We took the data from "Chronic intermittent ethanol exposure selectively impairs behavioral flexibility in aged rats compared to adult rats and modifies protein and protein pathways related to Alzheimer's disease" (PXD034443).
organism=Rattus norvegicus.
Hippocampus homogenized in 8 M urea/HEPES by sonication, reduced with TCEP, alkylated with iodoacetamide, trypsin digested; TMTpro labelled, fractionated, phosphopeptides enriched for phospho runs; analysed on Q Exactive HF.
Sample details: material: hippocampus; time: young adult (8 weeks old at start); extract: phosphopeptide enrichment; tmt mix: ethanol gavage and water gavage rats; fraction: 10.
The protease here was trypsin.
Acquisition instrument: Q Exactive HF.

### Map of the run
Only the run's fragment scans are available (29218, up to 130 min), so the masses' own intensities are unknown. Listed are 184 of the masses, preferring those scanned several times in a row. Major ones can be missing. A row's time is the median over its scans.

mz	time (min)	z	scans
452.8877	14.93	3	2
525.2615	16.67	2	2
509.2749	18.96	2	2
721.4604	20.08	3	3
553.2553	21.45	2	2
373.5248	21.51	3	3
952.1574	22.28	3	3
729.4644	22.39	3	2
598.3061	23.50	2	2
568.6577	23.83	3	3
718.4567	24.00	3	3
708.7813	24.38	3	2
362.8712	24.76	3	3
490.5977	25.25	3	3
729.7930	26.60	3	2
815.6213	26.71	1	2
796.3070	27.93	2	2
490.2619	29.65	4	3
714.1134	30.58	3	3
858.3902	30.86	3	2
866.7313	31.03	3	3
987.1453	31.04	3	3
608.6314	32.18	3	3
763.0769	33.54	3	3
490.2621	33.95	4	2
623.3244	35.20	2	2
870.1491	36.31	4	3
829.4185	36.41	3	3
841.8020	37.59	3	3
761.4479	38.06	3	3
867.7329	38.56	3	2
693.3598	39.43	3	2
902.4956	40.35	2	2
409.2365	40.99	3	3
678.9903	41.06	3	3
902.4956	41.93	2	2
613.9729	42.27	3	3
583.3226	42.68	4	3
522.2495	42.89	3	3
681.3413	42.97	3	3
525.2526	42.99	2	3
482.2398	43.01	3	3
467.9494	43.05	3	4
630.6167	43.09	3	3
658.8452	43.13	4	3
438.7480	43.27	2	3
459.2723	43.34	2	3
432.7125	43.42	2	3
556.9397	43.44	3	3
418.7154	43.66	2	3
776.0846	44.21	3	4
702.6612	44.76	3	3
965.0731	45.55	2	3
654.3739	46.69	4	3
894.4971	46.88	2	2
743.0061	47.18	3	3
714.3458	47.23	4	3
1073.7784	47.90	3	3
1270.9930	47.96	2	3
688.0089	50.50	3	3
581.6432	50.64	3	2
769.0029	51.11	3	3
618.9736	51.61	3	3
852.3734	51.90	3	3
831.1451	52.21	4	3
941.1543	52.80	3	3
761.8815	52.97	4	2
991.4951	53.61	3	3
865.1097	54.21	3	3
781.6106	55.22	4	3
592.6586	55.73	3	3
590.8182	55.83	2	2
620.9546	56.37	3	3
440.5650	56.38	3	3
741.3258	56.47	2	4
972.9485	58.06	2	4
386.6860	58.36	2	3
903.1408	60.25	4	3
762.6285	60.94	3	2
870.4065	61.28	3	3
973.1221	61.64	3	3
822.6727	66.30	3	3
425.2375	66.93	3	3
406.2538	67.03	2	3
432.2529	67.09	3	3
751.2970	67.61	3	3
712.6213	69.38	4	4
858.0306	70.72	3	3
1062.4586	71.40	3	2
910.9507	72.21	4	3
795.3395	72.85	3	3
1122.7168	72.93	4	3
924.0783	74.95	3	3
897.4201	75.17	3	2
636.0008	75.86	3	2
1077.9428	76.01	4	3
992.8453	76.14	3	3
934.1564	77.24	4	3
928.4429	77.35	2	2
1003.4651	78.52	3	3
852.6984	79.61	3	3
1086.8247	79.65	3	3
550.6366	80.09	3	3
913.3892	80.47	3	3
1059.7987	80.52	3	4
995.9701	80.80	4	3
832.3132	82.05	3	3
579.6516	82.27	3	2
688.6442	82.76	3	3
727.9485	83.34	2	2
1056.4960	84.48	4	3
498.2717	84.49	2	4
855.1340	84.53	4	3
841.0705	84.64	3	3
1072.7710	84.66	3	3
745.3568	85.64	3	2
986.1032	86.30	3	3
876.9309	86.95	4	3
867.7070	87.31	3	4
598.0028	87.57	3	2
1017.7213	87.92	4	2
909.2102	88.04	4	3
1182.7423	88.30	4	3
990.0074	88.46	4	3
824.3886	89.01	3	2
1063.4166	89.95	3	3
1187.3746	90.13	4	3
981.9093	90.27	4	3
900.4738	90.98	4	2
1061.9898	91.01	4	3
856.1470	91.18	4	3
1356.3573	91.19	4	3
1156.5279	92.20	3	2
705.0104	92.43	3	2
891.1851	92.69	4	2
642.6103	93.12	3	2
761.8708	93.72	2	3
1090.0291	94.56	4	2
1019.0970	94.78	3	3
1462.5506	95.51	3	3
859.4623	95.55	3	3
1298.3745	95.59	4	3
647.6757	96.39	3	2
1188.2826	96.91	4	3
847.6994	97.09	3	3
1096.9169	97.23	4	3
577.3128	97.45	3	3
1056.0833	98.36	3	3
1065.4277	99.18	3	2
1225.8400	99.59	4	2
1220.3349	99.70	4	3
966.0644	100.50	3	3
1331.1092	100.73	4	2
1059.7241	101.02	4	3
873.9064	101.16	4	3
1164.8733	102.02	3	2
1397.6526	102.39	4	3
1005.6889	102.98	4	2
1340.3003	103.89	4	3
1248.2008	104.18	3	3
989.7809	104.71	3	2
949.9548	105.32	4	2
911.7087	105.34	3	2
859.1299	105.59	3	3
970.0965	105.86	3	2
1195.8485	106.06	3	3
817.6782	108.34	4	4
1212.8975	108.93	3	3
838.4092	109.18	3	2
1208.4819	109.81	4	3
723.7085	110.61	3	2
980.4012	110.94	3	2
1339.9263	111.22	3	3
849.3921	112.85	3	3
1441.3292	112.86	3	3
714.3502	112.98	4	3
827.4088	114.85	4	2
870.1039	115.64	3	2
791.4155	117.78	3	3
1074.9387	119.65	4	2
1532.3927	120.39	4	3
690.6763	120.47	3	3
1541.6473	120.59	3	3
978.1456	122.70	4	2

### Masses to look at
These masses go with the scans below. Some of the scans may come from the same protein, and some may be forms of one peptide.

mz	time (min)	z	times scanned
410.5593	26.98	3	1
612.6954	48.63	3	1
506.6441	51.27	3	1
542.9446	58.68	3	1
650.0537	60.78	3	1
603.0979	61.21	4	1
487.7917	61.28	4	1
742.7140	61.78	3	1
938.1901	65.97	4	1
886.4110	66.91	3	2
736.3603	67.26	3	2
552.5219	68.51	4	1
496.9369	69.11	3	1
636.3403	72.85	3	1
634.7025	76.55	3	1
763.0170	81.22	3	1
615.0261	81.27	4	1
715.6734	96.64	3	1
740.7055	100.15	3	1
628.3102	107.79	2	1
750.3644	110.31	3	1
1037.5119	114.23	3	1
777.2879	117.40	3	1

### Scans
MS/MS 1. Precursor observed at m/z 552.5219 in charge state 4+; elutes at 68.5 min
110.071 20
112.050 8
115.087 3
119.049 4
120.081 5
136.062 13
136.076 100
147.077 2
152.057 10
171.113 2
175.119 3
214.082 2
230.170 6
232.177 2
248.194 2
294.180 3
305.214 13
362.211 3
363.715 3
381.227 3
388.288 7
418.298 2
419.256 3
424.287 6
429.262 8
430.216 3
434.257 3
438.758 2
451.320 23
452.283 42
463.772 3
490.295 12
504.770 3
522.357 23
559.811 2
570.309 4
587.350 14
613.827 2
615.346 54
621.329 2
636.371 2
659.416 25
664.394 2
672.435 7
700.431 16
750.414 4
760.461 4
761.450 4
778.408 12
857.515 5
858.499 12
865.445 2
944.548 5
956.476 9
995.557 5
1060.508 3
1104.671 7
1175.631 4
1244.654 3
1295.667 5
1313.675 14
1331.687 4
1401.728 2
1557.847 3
ID: (+304.21)-FYYSS(+79.97)GSSSPTHAK(+304.21), likely, 80%; else (+304.21)-FYYSSGSSS(+79.97)PTHAK(+304.21), unlikely, 10%; else (+304.21)-FYYS(+79.97)SGSSSPTHAK(+304.21), unlikely, 5%
Annotation, taking the likeliest candidate: {"136.076": "Imm-Y", "615.346": "b2", "452.283": "b1", "659.416": "y3", "451.320": "y1", "522.357": "y2", "110.071": "Imm-H", "587.350": "a2", "305.214": "intact tag", "778.408": "b3", "429.262": "y5^2", "424.287": "a1", "120.081": "Imm-F", "944.548": "y6", "857.515": "y5", "1175.631": "y9", "760.461": "y4", "750.414": "a3", "1331.687": "y11-H3PO4", "463.772": "y6-H2O^2", "1244.654": "y10-H3PO4", "559.811": "y8^2", "865.445": "b4"}

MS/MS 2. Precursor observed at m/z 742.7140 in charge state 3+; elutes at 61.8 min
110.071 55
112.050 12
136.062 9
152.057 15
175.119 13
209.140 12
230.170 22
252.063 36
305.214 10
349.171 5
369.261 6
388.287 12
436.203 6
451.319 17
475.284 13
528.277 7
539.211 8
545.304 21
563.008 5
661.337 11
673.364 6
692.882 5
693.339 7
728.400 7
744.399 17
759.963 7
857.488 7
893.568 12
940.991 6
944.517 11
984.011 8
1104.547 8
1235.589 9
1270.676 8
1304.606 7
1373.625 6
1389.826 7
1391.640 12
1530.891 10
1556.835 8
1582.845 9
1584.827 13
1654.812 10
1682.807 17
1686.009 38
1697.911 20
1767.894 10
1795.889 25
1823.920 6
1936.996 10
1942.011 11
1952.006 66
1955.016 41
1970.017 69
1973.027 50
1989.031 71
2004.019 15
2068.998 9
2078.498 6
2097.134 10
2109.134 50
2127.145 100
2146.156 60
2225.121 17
ID: (+304.21)-K(+304.21)SS(+79.97)MC(+57.02)SLAQPATTR, probable, 85%; else (+304.21)-K(+304.21)S(+79.97)SMC(+57.02)SLAQPATTR, unlikely, 5%
Annotation, taking the likeliest candidate: {"545.304": "y5", "744.399": "y7", "175.119": "y1", "893.568": "b3-H3PO4", "1391.640": "y13-H3PO4", "944.517": "y9", "305.214": "intact tag", "1235.589": "y11", "1104.547": "y10", "528.277": "y5-NH3", "1304.606": "y12-H3PO4", "728.400": "b8-H3PO4^2", "857.488": "y8", "673.364": "y6", "369.261": "b1^2", "692.882": "b7-H3PO4^2"}

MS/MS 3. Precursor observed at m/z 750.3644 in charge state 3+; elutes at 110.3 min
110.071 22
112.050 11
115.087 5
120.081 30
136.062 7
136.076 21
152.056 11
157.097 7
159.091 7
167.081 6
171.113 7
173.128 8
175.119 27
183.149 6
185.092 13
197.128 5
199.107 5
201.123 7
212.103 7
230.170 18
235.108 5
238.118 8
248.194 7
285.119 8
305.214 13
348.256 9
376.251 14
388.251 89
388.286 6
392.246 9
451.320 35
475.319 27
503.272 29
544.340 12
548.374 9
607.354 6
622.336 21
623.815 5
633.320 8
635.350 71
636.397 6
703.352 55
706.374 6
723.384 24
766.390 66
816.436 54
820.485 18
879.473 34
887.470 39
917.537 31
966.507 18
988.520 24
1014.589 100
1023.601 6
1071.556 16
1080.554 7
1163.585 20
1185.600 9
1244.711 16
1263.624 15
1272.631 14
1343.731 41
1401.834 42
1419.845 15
ID: (+304.21)-AVC(+57.02)MLSNT(+79.97)TAIAEAWAR, confident, 98%
Annotation: {"635.350": "b3", "766.390": "b4", "703.352": "y6", "816.436": "y7", "887.470": "y8", "879.473": "b5", "503.272": "y4", "475.319": "b2", "175.119": "y1", "988.520": "y9", "1163.585": "b8-H3PO4", "966.507": "b6", "1071.556": "y10-H3PO4", "376.251": "b1", "1272.631": "y12-H3PO4", "305.214": "intact tag", "1185.600": "y11-H3PO4", "348.256": "a1", "173.128": "internal LS-CO", "159.091": "Imm-W", "201.123": "internal LS", "1080.554": "b7", "607.354": "a3"}

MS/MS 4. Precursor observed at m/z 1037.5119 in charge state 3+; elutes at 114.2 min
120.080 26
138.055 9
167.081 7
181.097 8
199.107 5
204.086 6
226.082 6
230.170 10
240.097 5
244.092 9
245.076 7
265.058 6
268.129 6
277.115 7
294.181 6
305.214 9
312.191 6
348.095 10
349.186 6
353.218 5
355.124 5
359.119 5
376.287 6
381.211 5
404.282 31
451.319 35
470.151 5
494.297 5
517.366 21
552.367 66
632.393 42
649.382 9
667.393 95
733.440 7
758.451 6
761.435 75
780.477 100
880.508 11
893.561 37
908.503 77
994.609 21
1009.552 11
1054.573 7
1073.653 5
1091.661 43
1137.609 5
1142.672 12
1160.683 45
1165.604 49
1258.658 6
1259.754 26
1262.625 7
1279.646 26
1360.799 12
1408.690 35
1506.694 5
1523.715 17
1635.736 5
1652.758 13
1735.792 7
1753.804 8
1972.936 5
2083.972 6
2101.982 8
ID: (+304.21)-VLDEFEQNEDETVS(+79.97)PTLLDTK(+304.21), confident, 99%
Annotation: {"780.477": "y4", "667.393": "y3", "908.503": "b5", "761.435": "b4", "552.367": "y2", "1165.604": "b7", "1160.683": "y8-H3PO4", "1091.661": "y7", "632.393": "b3", "893.561": "y5", "451.319": "y1", "1408.690": "b9", "404.282": "b1", "1279.646": "b8", "120.080": "Imm-F", "1259.754": "y9-H3PO4", "517.366": "b2", "994.609": "y6", "1523.715": "b10", "1652.758": "b11", "1360.799": "y10-H3PO4", "880.508": "a5", "244.092": "internal NE", "305.214": "intact tag", "649.382": "y3-H2O", "1753.804": "b12", "181.097": "internal PT-H2O", "245.076": "internal DE", "1735.792": "b12-H2O", "1262.625": "b8-NH3", "733.440": "a4", "294.181": "internal PTL-H2O", "376.287": "a1", "226.082": "internal NE-H2O", "1258.658": "y8", "312.191": "internal PTL", "265.058": "internal S(+79.97)P", "1506.694": "b10-NH3", "199.107": "internal PT", "359.119": "internal NED", "1137.609": "a7", "1073.653": "y7-H2O", "1635.736": "b11-NH3"}

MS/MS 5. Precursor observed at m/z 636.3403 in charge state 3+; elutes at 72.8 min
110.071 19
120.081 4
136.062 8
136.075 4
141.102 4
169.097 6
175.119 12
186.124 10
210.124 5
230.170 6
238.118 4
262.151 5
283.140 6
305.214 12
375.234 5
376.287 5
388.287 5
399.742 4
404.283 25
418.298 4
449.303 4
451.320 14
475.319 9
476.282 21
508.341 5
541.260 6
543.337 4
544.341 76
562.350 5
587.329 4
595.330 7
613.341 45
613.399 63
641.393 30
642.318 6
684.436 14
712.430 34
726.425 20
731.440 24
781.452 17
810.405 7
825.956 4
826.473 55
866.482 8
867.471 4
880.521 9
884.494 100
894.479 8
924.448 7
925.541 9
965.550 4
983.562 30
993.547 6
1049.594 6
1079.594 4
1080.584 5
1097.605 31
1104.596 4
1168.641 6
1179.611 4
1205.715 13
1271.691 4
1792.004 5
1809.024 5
ID: (+304.21)-VAS(+79.97)PANVGTLHTLSR, confident, 99%
Annotation: {"884.494": "y8", "544.341": "b3-H3PO4", "826.473": "b6-H3PO4", "613.341": "y5", "712.430": "b5-H3PO4", "1097.605": "y10", "983.562": "y9", "641.393": "b4-H3PO4", "404.283": "b1", "476.282": "y4", "726.425": "y6", "110.071": "Imm-H", "305.214": "intact tag", "175.119": "y1", "925.541": "b7-H3PO4", "475.319": "b2", "866.482": "y8-H2O", "924.448": "b6", "810.405": "b5", "595.330": "y5-H2O", "283.140": "internal PAN", "1168.641": "y11", "169.097": "internal PA", "642.318": "b3", "1080.584": "y10-NH3", "375.234": "y3", "376.287": "a1", "262.151": "y2", "1079.594": "y10-H2O", "141.102": "internal PA-CO", "965.550": "y9-H2O", "867.471": "y8-NH3"}

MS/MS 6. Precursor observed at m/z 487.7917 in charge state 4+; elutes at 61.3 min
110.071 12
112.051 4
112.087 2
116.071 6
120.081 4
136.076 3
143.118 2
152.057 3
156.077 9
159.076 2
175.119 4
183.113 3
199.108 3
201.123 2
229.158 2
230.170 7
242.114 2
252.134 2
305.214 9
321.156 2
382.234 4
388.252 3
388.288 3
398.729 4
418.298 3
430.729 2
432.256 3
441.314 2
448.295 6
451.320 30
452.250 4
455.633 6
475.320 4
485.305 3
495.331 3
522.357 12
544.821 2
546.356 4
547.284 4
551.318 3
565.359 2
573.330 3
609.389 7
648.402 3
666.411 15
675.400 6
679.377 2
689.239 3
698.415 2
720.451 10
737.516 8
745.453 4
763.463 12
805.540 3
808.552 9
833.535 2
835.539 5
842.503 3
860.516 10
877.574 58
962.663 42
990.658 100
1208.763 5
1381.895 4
ID: (+304.21)-K(+304.21)AS(+79.97)LPPGSAK(+304.21), confident, 99%
Annotation: {"990.658": "b4-H3PO4", "877.574": "b3-H3PO4", "451.320": "y1", "666.411": "y4", "763.463": "y5", "522.357": "y2", "860.516": "y6", "808.552": "b2", "305.214": "intact tag", "737.516": "b1", "609.389": "y3", "382.234": "y5^2", "745.453": "y5-H2O", "648.402": "y4-H2O", "842.503": "y6-H2O", "252.134": "internal PPG", "544.821": "b4^2", "159.076": "internal SA", "242.114": "internal PGS"}

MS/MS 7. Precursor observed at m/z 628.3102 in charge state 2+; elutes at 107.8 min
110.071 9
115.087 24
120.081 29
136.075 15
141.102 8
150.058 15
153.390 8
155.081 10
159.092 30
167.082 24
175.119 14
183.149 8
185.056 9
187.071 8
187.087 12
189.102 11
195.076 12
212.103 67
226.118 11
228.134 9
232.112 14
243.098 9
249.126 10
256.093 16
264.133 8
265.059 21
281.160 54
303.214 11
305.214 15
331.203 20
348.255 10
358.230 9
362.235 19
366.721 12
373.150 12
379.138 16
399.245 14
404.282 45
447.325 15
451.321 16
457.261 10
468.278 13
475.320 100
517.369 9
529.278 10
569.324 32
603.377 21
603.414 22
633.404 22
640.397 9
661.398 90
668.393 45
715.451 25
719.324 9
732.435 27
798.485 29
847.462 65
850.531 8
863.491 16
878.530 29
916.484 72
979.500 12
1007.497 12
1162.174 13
ID: (+304.21)-GLWADC(+57.02)VM, confident, 99%
Annotation: {"475.320": "b2", "661.398": "b3", "847.462": "b5", "159.092": "Imm-W", "732.435": "b4", "633.404": "a3", "362.235": "b1", "150.058": "y1", "447.325": "a2", "305.214": "intact tag", "979.500": "a6", "373.150": "internal WAD", "1007.497": "b6", "249.126": "y2"}

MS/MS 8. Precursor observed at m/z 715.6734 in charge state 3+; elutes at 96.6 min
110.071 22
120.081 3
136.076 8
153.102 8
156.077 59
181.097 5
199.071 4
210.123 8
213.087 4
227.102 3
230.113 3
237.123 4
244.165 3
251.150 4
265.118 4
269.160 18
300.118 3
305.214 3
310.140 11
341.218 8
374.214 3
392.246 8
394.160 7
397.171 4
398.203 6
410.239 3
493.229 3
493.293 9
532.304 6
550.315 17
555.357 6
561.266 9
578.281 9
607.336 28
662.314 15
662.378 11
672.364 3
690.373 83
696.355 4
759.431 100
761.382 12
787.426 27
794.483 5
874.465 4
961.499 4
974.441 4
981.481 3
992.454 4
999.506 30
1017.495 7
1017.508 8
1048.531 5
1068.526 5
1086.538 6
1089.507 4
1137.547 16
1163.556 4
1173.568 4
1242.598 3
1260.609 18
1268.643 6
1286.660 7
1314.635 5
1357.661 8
ID: (+304.21)-STGGT(+79.97)PPDSSLVTYELH, confident, 99%
Annotation: {"690.373": "b5-H3PO4", "156.077": "y1", "999.506": "b8-H3PO4", "607.336": "b4", "787.426": "b6-H3PO4", "110.071": "Imm-H", "269.160": "y2", "1260.609": "y11", "550.315": "b3", "662.314": "y5", "761.382": "y6", "310.140": "internal PPD", "493.293": "b2", "561.266": "y4", "392.246": "b1", "1357.661": "y12", "136.076": "Imm-Y", "1286.660": "b11-H3PO4", "394.160": "internal TYE", "398.203": "y3", "532.304": "b3-H2O", "1086.538": "b9-H3PO4", "1048.531": "y9", "265.118": "internal TY", "397.171": "internal PPDS", "874.465": "y7", "1163.556": "y10", "961.499": "y8", "237.123": "internal TY-CO", "1173.568": "b10-H3PO4", "213.087": "internal PD", "251.150": "y2-H2O", "300.118": "internal PDS", "493.229": "internal VTYE", "1242.598": "y11-H2O", "305.214": "intact tag"}

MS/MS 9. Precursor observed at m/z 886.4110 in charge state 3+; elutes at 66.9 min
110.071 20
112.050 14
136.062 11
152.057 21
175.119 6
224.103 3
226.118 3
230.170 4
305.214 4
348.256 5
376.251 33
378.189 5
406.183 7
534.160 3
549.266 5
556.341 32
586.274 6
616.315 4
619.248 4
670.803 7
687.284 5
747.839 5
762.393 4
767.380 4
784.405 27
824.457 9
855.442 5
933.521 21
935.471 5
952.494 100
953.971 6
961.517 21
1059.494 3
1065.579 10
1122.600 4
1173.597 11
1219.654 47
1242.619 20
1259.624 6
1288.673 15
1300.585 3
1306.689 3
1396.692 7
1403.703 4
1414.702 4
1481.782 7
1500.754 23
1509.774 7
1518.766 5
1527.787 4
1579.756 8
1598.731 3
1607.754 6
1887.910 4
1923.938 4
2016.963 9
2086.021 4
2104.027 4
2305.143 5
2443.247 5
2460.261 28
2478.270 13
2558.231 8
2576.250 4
ID: (+304.21)-APT(+79.97)PGGGHPDS(+79.97)PGLPAPAGQQQR, confident, 99%
Annotation: {"952.494": "y9", "1219.654": "y12", "376.251": "b1", "556.341": "b3-H3PO4", "784.405": "y7", "1500.754": "y15-H3PO4", "961.517": "b8-H3PO4", "110.071": "Imm-H", "1288.673": "y13-H3PO4", "1173.597": "b10-H3PO4", "1065.579": "y10", "824.457": "b7-H3PO4", "406.183": "internal PGGGH", "670.803": "b11-H3PO4^2", "1607.754": "b14-H3PO4", "175.119": "y1", "348.256": "a1", "935.471": "y9-NH3", "747.839": "b13-H3PO4^2", "855.442": "y8", "767.380": "y7-NH3", "305.214": "intact tag", "1403.703": "y14-H3PO4", "616.315": "y5", "1122.600": "y11", "226.118": "internal PAG", "1598.731": "y15", "534.160": "internal PDS(+79.97)PG", "1059.494": "b8"}

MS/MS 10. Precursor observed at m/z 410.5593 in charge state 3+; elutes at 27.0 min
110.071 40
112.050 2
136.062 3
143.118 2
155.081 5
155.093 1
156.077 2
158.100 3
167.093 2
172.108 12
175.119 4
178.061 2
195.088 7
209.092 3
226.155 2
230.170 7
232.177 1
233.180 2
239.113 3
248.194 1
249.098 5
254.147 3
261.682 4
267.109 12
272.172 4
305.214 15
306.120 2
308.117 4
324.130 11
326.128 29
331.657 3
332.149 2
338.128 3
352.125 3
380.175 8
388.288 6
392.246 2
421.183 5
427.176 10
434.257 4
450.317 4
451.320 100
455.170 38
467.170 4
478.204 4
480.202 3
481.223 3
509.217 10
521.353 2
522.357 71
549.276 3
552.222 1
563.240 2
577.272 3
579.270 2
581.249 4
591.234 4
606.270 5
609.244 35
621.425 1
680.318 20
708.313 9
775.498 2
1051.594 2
ID: MGHEPGVAK(+304.21), confident, 99%
Annotation: {"451.320": "y1", "522.357": "y2", "110.071": "Imm-H", "455.170": "b4", "609.244": "b6", "326.128": "b3", "680.318": "a7", "305.214": "intact tag", "267.109": "internal HE", "324.130": "internal GHE", "427.176": "a4", "708.313": "b7", "195.088": "internal GH", "421.183": "internal GHEP", "155.081": "internal PG", "249.098": "internal HE-H2O", "581.249": "a6", "591.234": "b6-H2O", "261.682": "y2^2", "308.117": "b3-H2O", "239.113": "internal HE-CO", "775.498": "y5", "306.120": "internal GHE-H2O", "167.093": "internal GH-CO", "621.425": "y3", "552.222": "b5"}

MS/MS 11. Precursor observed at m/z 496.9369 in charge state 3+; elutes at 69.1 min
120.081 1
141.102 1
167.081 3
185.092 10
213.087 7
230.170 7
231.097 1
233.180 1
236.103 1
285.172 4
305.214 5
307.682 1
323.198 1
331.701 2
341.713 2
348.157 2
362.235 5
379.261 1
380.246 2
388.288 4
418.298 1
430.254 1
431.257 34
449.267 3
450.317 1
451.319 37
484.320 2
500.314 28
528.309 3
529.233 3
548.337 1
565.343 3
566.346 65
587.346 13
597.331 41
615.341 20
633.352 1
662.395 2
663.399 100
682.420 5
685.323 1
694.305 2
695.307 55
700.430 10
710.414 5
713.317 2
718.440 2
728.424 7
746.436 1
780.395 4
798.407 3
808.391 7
ID: (+304.21)-GS(+79.97)PSLPDK(+304.21), confident, 99%
Annotation: {"663.399": "y3", "566.346": "y2", "695.307": "b4-H2O", "451.319": "y1", "431.257": "b2-H3PO4", "615.341": "b4-H3PO4", "185.092": "internal PS", "808.391": "b5-H2O", "728.424": "b5-H3PO4", "213.087": "internal PD", "305.214": "intact tag", "362.235": "b1", "167.081": "internal PS-H2O", "529.233": "b2", "528.309": "b3-H3PO4", "713.317": "b4", "548.337": "y2-H2O", "323.198": "y3-H2O^2", "685.323": "a4"}

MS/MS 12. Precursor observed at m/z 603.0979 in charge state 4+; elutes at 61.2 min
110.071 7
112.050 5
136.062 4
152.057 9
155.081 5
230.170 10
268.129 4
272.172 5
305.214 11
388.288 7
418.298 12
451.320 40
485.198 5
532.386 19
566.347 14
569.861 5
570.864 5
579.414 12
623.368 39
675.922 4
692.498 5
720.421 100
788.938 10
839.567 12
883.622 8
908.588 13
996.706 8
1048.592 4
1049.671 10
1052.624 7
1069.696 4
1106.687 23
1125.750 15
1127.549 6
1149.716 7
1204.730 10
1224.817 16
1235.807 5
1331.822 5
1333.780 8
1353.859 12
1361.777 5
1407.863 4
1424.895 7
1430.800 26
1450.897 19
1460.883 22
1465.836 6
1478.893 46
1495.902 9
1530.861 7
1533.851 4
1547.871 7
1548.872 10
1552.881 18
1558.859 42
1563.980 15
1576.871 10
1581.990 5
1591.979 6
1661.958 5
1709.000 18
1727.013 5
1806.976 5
ID: (+304.21)-K(+304.21)RSS(+79.97)TLSQLPGDK(+304.21), possible, 50%; else (+304.21)-K(+304.21)RS(+79.97)STLSQLPGDK(+304.21), unlikely, 35%; else (+304.21)-K(+304.21)RSST(+79.97)LSQLPGDK(+304.21), unlikely, 15%
Annotation, taking the likeliest candidate: {"720.421": "y4", "1478.893": "b8-H3PO4", "1558.859": "b8-H2O", "451.320": "y1", "623.368": "y3", "1430.800": "b7-H2O", "566.347": "y2", "305.214": "intact tag", "1049.671": "b4-H3PO4", "1548.872": "a8", "788.938": "b8^2", "1576.871": "b8", "1333.780": "a6", "1591.979": "b9-H3PO4", "155.081": "internal PG", "1361.777": "b6", "1048.592": "y7", "675.922": "b7-H3PO4^2"}

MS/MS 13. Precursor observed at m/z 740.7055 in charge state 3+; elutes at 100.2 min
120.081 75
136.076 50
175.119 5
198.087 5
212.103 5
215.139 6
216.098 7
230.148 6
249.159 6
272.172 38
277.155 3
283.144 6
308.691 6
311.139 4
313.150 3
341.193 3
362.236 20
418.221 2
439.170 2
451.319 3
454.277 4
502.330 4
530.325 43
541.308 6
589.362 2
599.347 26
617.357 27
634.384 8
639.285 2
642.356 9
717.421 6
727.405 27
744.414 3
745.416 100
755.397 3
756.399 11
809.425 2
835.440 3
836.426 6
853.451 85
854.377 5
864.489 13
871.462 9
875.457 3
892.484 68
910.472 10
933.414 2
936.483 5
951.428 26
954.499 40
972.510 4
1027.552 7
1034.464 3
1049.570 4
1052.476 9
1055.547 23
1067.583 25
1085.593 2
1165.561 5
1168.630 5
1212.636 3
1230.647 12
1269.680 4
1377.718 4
ID: (+304.21)-GPASQFYITPNTSLS(+79.97)PR, confident, 99%
Annotation: {"745.416": "b5", "853.451": "y8-H3PO4", "120.081": "Imm-F", "892.484": "b6", "136.076": "Imm-Y", "530.325": "b3", "954.499": "y9-H3PO4", "272.172": "y2", "727.405": "b5-H2O", "617.357": "b4", "951.428": "y8", "599.347": "b4-H2O", "1067.583": "y10-H3PO4", "1055.547": "b7", "362.236": "b1", "864.489": "a6", "1230.647": "y11-H3PO4", "756.399": "y7-H3PO4", "1052.476": "y9", "642.356": "y6-H3PO4", "216.098": "internal SQ", "1027.552": "a7", "717.421": "a5", "215.139": "internal IT", "249.159": "internal YI-CO", "541.308": "y5-H3PO4", "212.103": "internal PN", "1165.561": "y10", "854.377": "y7", "198.087": "internal SQ-H2O", "1168.630": "b8", "175.119": "y1", "454.277": "y4-H3PO4", "502.330": "a3", "1269.680": "b9", "311.139": "y5-H2O^2", "1377.718": "y12-H3PO4", "277.155": "internal YI", "341.193": "y3-H3PO4", "1034.464": "y9-H2O", "313.150": "internal TPN", "875.457": "b6-NH3", "639.285": "y5", "589.362": "a4", "933.414": "y8-H2O", "439.170": "y3"}

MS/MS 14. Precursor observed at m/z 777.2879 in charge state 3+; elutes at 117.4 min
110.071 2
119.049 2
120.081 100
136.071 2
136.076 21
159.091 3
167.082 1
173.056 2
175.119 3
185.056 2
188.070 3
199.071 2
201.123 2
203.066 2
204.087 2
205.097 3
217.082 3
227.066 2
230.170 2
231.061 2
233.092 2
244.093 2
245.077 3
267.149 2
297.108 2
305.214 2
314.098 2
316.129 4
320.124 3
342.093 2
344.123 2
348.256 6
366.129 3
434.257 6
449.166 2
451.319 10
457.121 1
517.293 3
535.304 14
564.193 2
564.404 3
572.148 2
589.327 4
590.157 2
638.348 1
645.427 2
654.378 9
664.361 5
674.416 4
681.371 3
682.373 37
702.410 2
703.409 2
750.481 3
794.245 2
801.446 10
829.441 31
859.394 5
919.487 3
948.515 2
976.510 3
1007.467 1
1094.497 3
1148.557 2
ID: (+304.21)-ETFFFGDEDDDDES(+79.97)YD, confident, 99%
Annotation: {"120.081": "Imm-F", "682.373": "b3", "829.441": "b4", "136.076": "Imm-Y", "535.304": "b2", "801.446": "a4", "654.378": "a3", "434.257": "b1", "664.361": "b3-H2O", "245.077": "internal DE", "205.097": "internal FG", "517.293": "b2-H2O", "976.510": "b5", "217.082": "internal DE-CO", "366.129": "y3-H3PO4", "320.124": "internal FGD", "948.515": "a5", "173.056": "internal GD", "449.166": "internal FGDE", "1148.557": "b7", "297.108": "y2", "305.214": "intact tag", "203.066": "internal DD-CO", "227.066": "internal DE-H2O", "231.061": "internal DD"}

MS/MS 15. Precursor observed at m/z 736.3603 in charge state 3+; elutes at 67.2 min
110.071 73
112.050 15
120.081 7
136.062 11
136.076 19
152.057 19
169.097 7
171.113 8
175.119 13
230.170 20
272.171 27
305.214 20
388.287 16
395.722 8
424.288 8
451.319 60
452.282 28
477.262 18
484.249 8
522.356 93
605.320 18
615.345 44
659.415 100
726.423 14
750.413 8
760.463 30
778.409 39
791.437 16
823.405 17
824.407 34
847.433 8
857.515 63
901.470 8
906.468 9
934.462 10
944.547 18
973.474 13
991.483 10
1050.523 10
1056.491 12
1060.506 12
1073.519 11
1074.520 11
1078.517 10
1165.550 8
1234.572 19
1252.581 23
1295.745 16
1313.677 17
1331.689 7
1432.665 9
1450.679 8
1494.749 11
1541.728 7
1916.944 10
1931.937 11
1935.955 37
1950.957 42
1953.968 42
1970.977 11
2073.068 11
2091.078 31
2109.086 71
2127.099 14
ID: (+304.21)-FYYSS(+79.97)GSSSPTHAK(+304.21), unlikely, 35%; else (+304.21)-FYYS(+79.97)SGSSSPTHAK(+304.21), unlikely, 25%; else (+304.21)-FYYSSGS(+79.97)SSPTHAK(+304.21), unlikely, 20%; else (+304.21)-FYYSSGSS(+79.97)SPTHAK(+304.21), unlikely, 15%
Annotation, taking the likeliest candidate: {"659.415": "y3", "522.356": "y2", "110.071": "Imm-H", "857.515": "y5", "451.319": "y1", "615.345": "b2", "778.409": "b3", "760.463": "y4", "452.282": "b1", "1252.581": "b9-H3PO4", "305.214": "intact tag", "136.076": "Imm-Y", "944.547": "y6", "1494.749": "y12-H3PO4", "991.483": "b6-H3PO4", "934.462": "b5-H3PO4", "1078.517": "b7-H3PO4", "1450.679": "b11-H3PO4", "847.433": "b4-H2O", "750.413": "a3", "1165.550": "b8-H3PO4", "424.288": "a1", "1331.689": "y11-H3PO4", "120.081": "Imm-F"}

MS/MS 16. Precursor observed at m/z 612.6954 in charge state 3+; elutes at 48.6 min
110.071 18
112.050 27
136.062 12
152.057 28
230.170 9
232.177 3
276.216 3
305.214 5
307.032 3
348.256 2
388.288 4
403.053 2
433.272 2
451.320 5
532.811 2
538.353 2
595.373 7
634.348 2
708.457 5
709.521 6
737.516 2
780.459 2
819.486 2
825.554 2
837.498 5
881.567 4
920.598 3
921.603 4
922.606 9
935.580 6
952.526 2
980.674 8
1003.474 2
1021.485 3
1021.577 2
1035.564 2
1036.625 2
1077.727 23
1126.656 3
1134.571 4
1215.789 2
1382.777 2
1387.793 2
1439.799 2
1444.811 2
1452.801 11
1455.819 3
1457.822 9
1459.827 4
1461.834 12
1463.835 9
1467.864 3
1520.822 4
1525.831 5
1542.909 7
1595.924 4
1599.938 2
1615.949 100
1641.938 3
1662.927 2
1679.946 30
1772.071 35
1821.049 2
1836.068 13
ID: (+304.21)-K(+304.21)M(+15.99)DELGSK(+304.21), probable, 90%
Annotation: {"1836.068": "prec", "595.373": "y3", "935.580": "b3-CH4SO", "709.521": "a1", "837.498": "y5", "305.214": "intact tag", "451.320": "y1", "708.457": "y4", "1035.564": "y7-CH4SO", "952.526": "y6", "737.516": "b1", "538.353": "y2", "819.486": "y5-H2O"}

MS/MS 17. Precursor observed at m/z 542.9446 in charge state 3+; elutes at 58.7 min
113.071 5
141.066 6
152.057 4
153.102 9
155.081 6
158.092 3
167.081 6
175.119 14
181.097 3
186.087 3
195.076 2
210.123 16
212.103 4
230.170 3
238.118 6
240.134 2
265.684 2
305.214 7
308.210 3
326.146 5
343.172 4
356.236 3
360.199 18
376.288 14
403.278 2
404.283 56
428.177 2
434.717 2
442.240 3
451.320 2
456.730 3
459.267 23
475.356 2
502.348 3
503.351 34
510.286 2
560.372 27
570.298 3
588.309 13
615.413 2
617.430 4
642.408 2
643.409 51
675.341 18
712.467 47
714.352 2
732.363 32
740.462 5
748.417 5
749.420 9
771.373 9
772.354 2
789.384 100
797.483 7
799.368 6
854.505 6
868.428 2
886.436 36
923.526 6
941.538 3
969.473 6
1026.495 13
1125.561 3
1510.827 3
ID: (+304.21)-VVGT(+79.97)PGGSEVGQR, confident, 99%
Annotation: {"789.384": "y8", "404.283": "b1", "643.409": "b4-H3PO4", "886.436": "y9", "503.351": "b2", "732.363": "y7", "560.372": "b3", "459.267": "y4", "360.199": "y3", "675.341": "y6", "376.288": "a1", "175.119": "y1", "1026.495": "y11-H3PO4", "588.309": "y5", "771.373": "y8-H2O", "797.483": "b6-H3PO4", "305.214": "intact tag", "155.081": "internal PG", "854.505": "b7-H3PO4", "969.473": "y10-H3PO4", "740.462": "b5-H3PO4", "343.172": "y3-NH3", "212.103": "internal PGG", "186.087": "internal GQ", "442.240": "y4-NH3", "1125.561": "y12-H3PO4", "941.538": "b8-H3PO4", "158.092": "y1-NH3", "570.298": "y5-H2O", "510.286": "prec-H3PO4^3", "714.352": "y7-H2O", "475.356": "a2", "428.177": "internal PGGSE", "434.717": "y9-H2O^2", "868.428": "y9-H2O", "772.354": "y8-NH3"}

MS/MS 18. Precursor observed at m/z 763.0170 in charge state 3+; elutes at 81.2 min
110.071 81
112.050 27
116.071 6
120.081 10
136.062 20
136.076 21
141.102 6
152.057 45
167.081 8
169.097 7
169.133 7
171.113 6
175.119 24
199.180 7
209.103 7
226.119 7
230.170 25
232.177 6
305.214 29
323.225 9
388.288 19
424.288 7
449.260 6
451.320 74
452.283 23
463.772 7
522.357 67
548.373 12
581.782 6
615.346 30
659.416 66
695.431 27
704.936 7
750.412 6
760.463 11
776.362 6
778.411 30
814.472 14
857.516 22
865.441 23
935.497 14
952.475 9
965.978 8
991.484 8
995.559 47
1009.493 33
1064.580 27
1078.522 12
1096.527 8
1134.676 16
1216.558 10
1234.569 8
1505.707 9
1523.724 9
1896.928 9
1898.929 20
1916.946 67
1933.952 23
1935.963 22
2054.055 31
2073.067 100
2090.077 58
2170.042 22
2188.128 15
ID: (+304.21)-FYYSSGSS(+79.97)S(+79.97)PTHAK(+304.21), probable, 95%
Annotation: {"110.071": "Imm-H", "451.320": "y1", "522.357": "y2", "659.416": "y3", "1009.493": "b6", "778.411": "b3", "615.346": "b2", "305.214": "intact tag", "452.283": "b1", "865.441": "b4", "857.516": "y5", "136.076": "Imm-Y", "1078.522": "b7-H2O", "760.463": "y4", "120.081": "Imm-F", "952.475": "b5", "1096.527": "b7", "991.484": "b6-H2O", "463.772": "y6-H3PO4^2", "424.288": "a1", "750.412": "a3"}

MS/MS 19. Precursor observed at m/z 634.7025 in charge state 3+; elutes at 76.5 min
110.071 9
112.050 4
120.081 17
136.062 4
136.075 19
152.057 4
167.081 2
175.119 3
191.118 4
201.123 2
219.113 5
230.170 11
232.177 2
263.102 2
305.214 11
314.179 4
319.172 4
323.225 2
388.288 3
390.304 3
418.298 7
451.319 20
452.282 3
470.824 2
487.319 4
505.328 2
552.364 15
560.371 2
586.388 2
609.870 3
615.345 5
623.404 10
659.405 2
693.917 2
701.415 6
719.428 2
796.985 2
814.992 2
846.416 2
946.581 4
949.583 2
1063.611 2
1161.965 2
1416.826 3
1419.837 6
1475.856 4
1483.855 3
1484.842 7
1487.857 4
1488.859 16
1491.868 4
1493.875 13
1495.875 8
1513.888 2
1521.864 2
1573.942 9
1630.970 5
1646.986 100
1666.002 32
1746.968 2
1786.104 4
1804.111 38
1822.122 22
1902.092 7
ID: (+304.21)-LS(+79.97)VDYGK(+304.21)K(+304.21), confident, 99%
Annotation: {"451.319": "y1", "136.075": "Imm-Y", "305.214": "intact tag", "1902.092": "prec", "418.298": "b1", "701.415": "b4-H3PO4", "487.319": "b2-H3PO4", "390.304": "a1", "609.870": "y5^2", "586.388": "b3-H3PO4", "659.405": "y6^2", "470.824": "y3^2", "693.917": "y7-H3PO4^2"}

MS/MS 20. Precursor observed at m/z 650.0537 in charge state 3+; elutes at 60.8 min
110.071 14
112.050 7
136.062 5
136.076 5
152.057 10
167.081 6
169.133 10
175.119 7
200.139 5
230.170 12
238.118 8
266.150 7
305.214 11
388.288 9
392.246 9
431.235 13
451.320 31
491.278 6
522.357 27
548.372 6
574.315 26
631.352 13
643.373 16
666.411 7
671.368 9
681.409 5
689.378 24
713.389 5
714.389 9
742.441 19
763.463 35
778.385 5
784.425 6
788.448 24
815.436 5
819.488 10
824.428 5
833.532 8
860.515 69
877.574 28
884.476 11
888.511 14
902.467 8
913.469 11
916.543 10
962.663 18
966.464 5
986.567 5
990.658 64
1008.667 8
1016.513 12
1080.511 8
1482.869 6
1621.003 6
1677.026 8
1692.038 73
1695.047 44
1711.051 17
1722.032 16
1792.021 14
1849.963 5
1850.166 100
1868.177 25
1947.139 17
Same neutral mass as scan 6, in a different charge state. The peaks in common include that scan's y1, y2, y4, y5 and y6.
ID: (+304.21)-K(+304.21)AS(+79.97)LPPGSAK(+304.21), confident, 99%
Annotation: {"860.515": "y6", "990.658": "b4-H3PO4", "763.463": "y5", "451.320": "y1", "877.574": "b3-H3PO4", "522.357": "y2", "305.214": "intact tag", "666.411": "y4"}

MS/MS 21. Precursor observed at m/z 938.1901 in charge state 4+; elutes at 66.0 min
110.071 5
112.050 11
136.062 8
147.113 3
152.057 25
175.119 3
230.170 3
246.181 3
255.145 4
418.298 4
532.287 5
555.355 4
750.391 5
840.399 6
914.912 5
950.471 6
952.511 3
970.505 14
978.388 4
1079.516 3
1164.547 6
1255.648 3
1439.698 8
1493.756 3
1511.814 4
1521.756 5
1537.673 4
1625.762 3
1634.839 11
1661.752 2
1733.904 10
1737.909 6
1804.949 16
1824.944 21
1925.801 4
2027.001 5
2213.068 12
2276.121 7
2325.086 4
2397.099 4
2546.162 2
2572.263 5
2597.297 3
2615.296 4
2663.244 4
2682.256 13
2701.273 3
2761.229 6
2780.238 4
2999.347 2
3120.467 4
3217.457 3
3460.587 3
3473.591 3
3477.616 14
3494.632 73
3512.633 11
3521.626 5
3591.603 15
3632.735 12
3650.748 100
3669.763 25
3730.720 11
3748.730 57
ID: (+304.21)-LHHYDERS(+79.97)DGESDSPEK(+304.21)EAEFAPYPR, confident, 99%
Annotation: {"1824.944": "y13", "3477.616": "b25-H3PO4", "970.505": "b5", "2682.256": "y21-H3PO4", "2213.068": "y17", "1439.698": "b9-H3PO4", "950.471": "y8", "1164.547": "y18^2", "1737.909": "y12", "750.391": "y6", "2027.001": "y15", "532.287": "y4", "110.071": "Imm-H", "1537.673": "b9", "1925.801": "b13", "2397.099": "y19-H3PO4", "1511.814": "y10", "418.298": "b1", "2780.238": "y21", "555.355": "b2", "3120.467": "b22-H3PO4", "255.145": "y2-NH3", "1079.516": "y9", "1625.762": "b11-H3PO4", "175.119": "y1", "1255.648": "b7"}

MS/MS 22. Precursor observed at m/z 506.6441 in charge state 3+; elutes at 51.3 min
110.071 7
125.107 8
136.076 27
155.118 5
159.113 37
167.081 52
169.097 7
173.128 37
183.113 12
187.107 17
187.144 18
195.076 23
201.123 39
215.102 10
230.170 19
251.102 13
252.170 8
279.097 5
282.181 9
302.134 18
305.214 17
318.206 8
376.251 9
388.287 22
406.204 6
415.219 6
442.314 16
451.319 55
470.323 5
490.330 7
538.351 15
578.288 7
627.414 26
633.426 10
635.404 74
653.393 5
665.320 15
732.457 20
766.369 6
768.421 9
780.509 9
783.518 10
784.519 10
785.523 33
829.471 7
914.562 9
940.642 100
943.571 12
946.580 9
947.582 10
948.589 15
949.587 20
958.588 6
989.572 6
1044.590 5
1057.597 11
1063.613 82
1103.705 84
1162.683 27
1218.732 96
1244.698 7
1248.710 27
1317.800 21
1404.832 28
ID: LSVDYGK(+304.21)K(+304.21), confident, 99%
Annotation: {"940.642": "y3", "1218.732": "y5", "1103.705": "y4", "451.319": "y1", "201.123": "b2", "173.128": "a2", "1404.832": "y7", "136.076": "Imm-Y", "1317.800": "y6", "302.134": "internal SVD", "305.214": "intact tag", "442.314": "y2^2", "183.113": "b2-H2O", "282.181": "b3-H2O", "768.421": "internal DYGK(+304.21)", "415.219": "b4", "653.393": "internal YGK(+304.21)"}

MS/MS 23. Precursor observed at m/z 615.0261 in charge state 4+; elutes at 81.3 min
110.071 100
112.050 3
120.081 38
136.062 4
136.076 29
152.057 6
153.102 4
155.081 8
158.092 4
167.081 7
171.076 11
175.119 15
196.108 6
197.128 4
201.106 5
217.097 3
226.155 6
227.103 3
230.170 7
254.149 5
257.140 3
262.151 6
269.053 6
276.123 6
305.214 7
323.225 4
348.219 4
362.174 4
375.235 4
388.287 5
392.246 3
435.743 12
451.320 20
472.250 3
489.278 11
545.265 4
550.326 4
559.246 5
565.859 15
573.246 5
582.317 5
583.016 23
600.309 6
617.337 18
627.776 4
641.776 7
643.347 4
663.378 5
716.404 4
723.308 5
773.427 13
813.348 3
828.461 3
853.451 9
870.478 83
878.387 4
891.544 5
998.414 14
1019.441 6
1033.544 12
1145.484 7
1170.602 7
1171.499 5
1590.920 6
ID: not identified

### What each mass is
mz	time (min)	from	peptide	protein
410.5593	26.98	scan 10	MGHEPGVAK(+304.21)	Cldn11
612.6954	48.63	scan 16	(+304.21)-K(+304.21)M(+15.99)DELGSK(+304.21)	Cldn11
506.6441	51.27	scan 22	LSVDYGK(+304.21)K(+304.21)	Tuba1a (or a close relative)
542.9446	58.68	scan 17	(+304.21)-VVGT(+79.97)PGGSEVGQR	Apba1
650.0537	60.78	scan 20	(+304.21)-K(+304.21)AS(+79.97)LPPGSAK(+304.21)	Dock3
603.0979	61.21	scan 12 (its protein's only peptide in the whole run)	(+304.21)-K(+304.21)RSS(+79.97)TLSQLPGDK(+304.21) (site uncertain)	Spag9 (rests on one peptide)
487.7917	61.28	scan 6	(+304.21)-K(+304.21)AS(+79.97)LPPGSAK(+304.21)	Dock3
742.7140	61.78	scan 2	(+304.21)-K(+304.21)SS(+79.97)MC(+57.02)SLAQPATTR (site uncertain)	Similar to actin monomer-binding protein (Predicted), isoform CRA_b (A6IZ65)
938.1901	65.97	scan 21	(+304.21)-LHHYDERS(+79.97)DGESDSPEK(+304.21)EAEFAPYPR	Apba1
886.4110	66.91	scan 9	(+304.21)-APT(+79.97)PGGGHPDS(+79.97)PGLPAPAGQQQR	Apba1
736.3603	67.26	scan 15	(+304.21)-FYYSS(+79.97)GSSSPTHAK(+304.21) (site uncertain)	Cldn11
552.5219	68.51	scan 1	(+304.21)-FYYSS(+79.97)GSSSPTHAK(+304.21) (site uncertain)	Cldn11
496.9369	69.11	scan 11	(+304.21)-GS(+79.97)PSLPDK(+304.21)	Dock3
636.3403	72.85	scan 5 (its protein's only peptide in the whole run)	(+304.21)-VAS(+79.97)PANVGTLHTLSR	Smcr8 (rests on one peptide)
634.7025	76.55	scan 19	(+304.21)-LS(+79.97)VDYGK(+304.21)K(+304.21)	Tuba1a (or a close relative)
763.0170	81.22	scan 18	(+304.21)-FYYSSGSS(+79.97)S(+79.97)PTHAK(+304.21)	Cldn11
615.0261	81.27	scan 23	unknown	-
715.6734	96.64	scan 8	(+304.21)-STGGT(+79.97)PPDSSLVTYELH	Dctn2
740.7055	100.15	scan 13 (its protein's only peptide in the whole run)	(+304.21)-GPASQFYITPNTSLS(+79.97)PR	Ylpm1 (rests on one peptide)
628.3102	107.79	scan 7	(+304.21)-GLWADC(+57.02)VM	Cldn11
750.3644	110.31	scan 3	(+304.21)-AVC(+57.02)MLSNT(+79.97)TAIAEAWAR	Tuba1a (or a close relative)
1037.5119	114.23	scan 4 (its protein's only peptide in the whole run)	(+304.21)-VLDEFEQNEDETVS(+79.97)PTLLDTK(+304.21)	Zfyve9 (rests on one peptide)
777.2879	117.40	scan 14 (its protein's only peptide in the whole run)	(+304.21)-ETFFFGDEDDDDES(+79.97)YD	Cul9 (rests on one peptide)

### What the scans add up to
- Scans 1, 7, 10, 15, 16 and 18: 4 peptides of Claudin-11 (Cldn11, Q99P82). These scans cover residues 43-58, 108-116 and 190-203 of its 207 residues.
- Scans 3, 19 and 22: 2 peptides of Tubulin alpha-1A chain (Tuba1a, P68370). These scans cover residues 157-164 and 374-390 of its 451 residues. Each could also come from a close relative.
- Scans 6, 11 and 20: 2 peptides of Dedicator of cyto-kinesis 3 (Dock3, F1M4N6). These scans cover residues 1765-1772 and 2047-2056 of its 2071 residues.
- Scans 9, 17 and 21: 3 peptides of Amyloid-beta A4 precursor protein-binding family A member 1 (Apba1, O35430). These scans cover residues 236-261 and 304-339 of its 839 residues.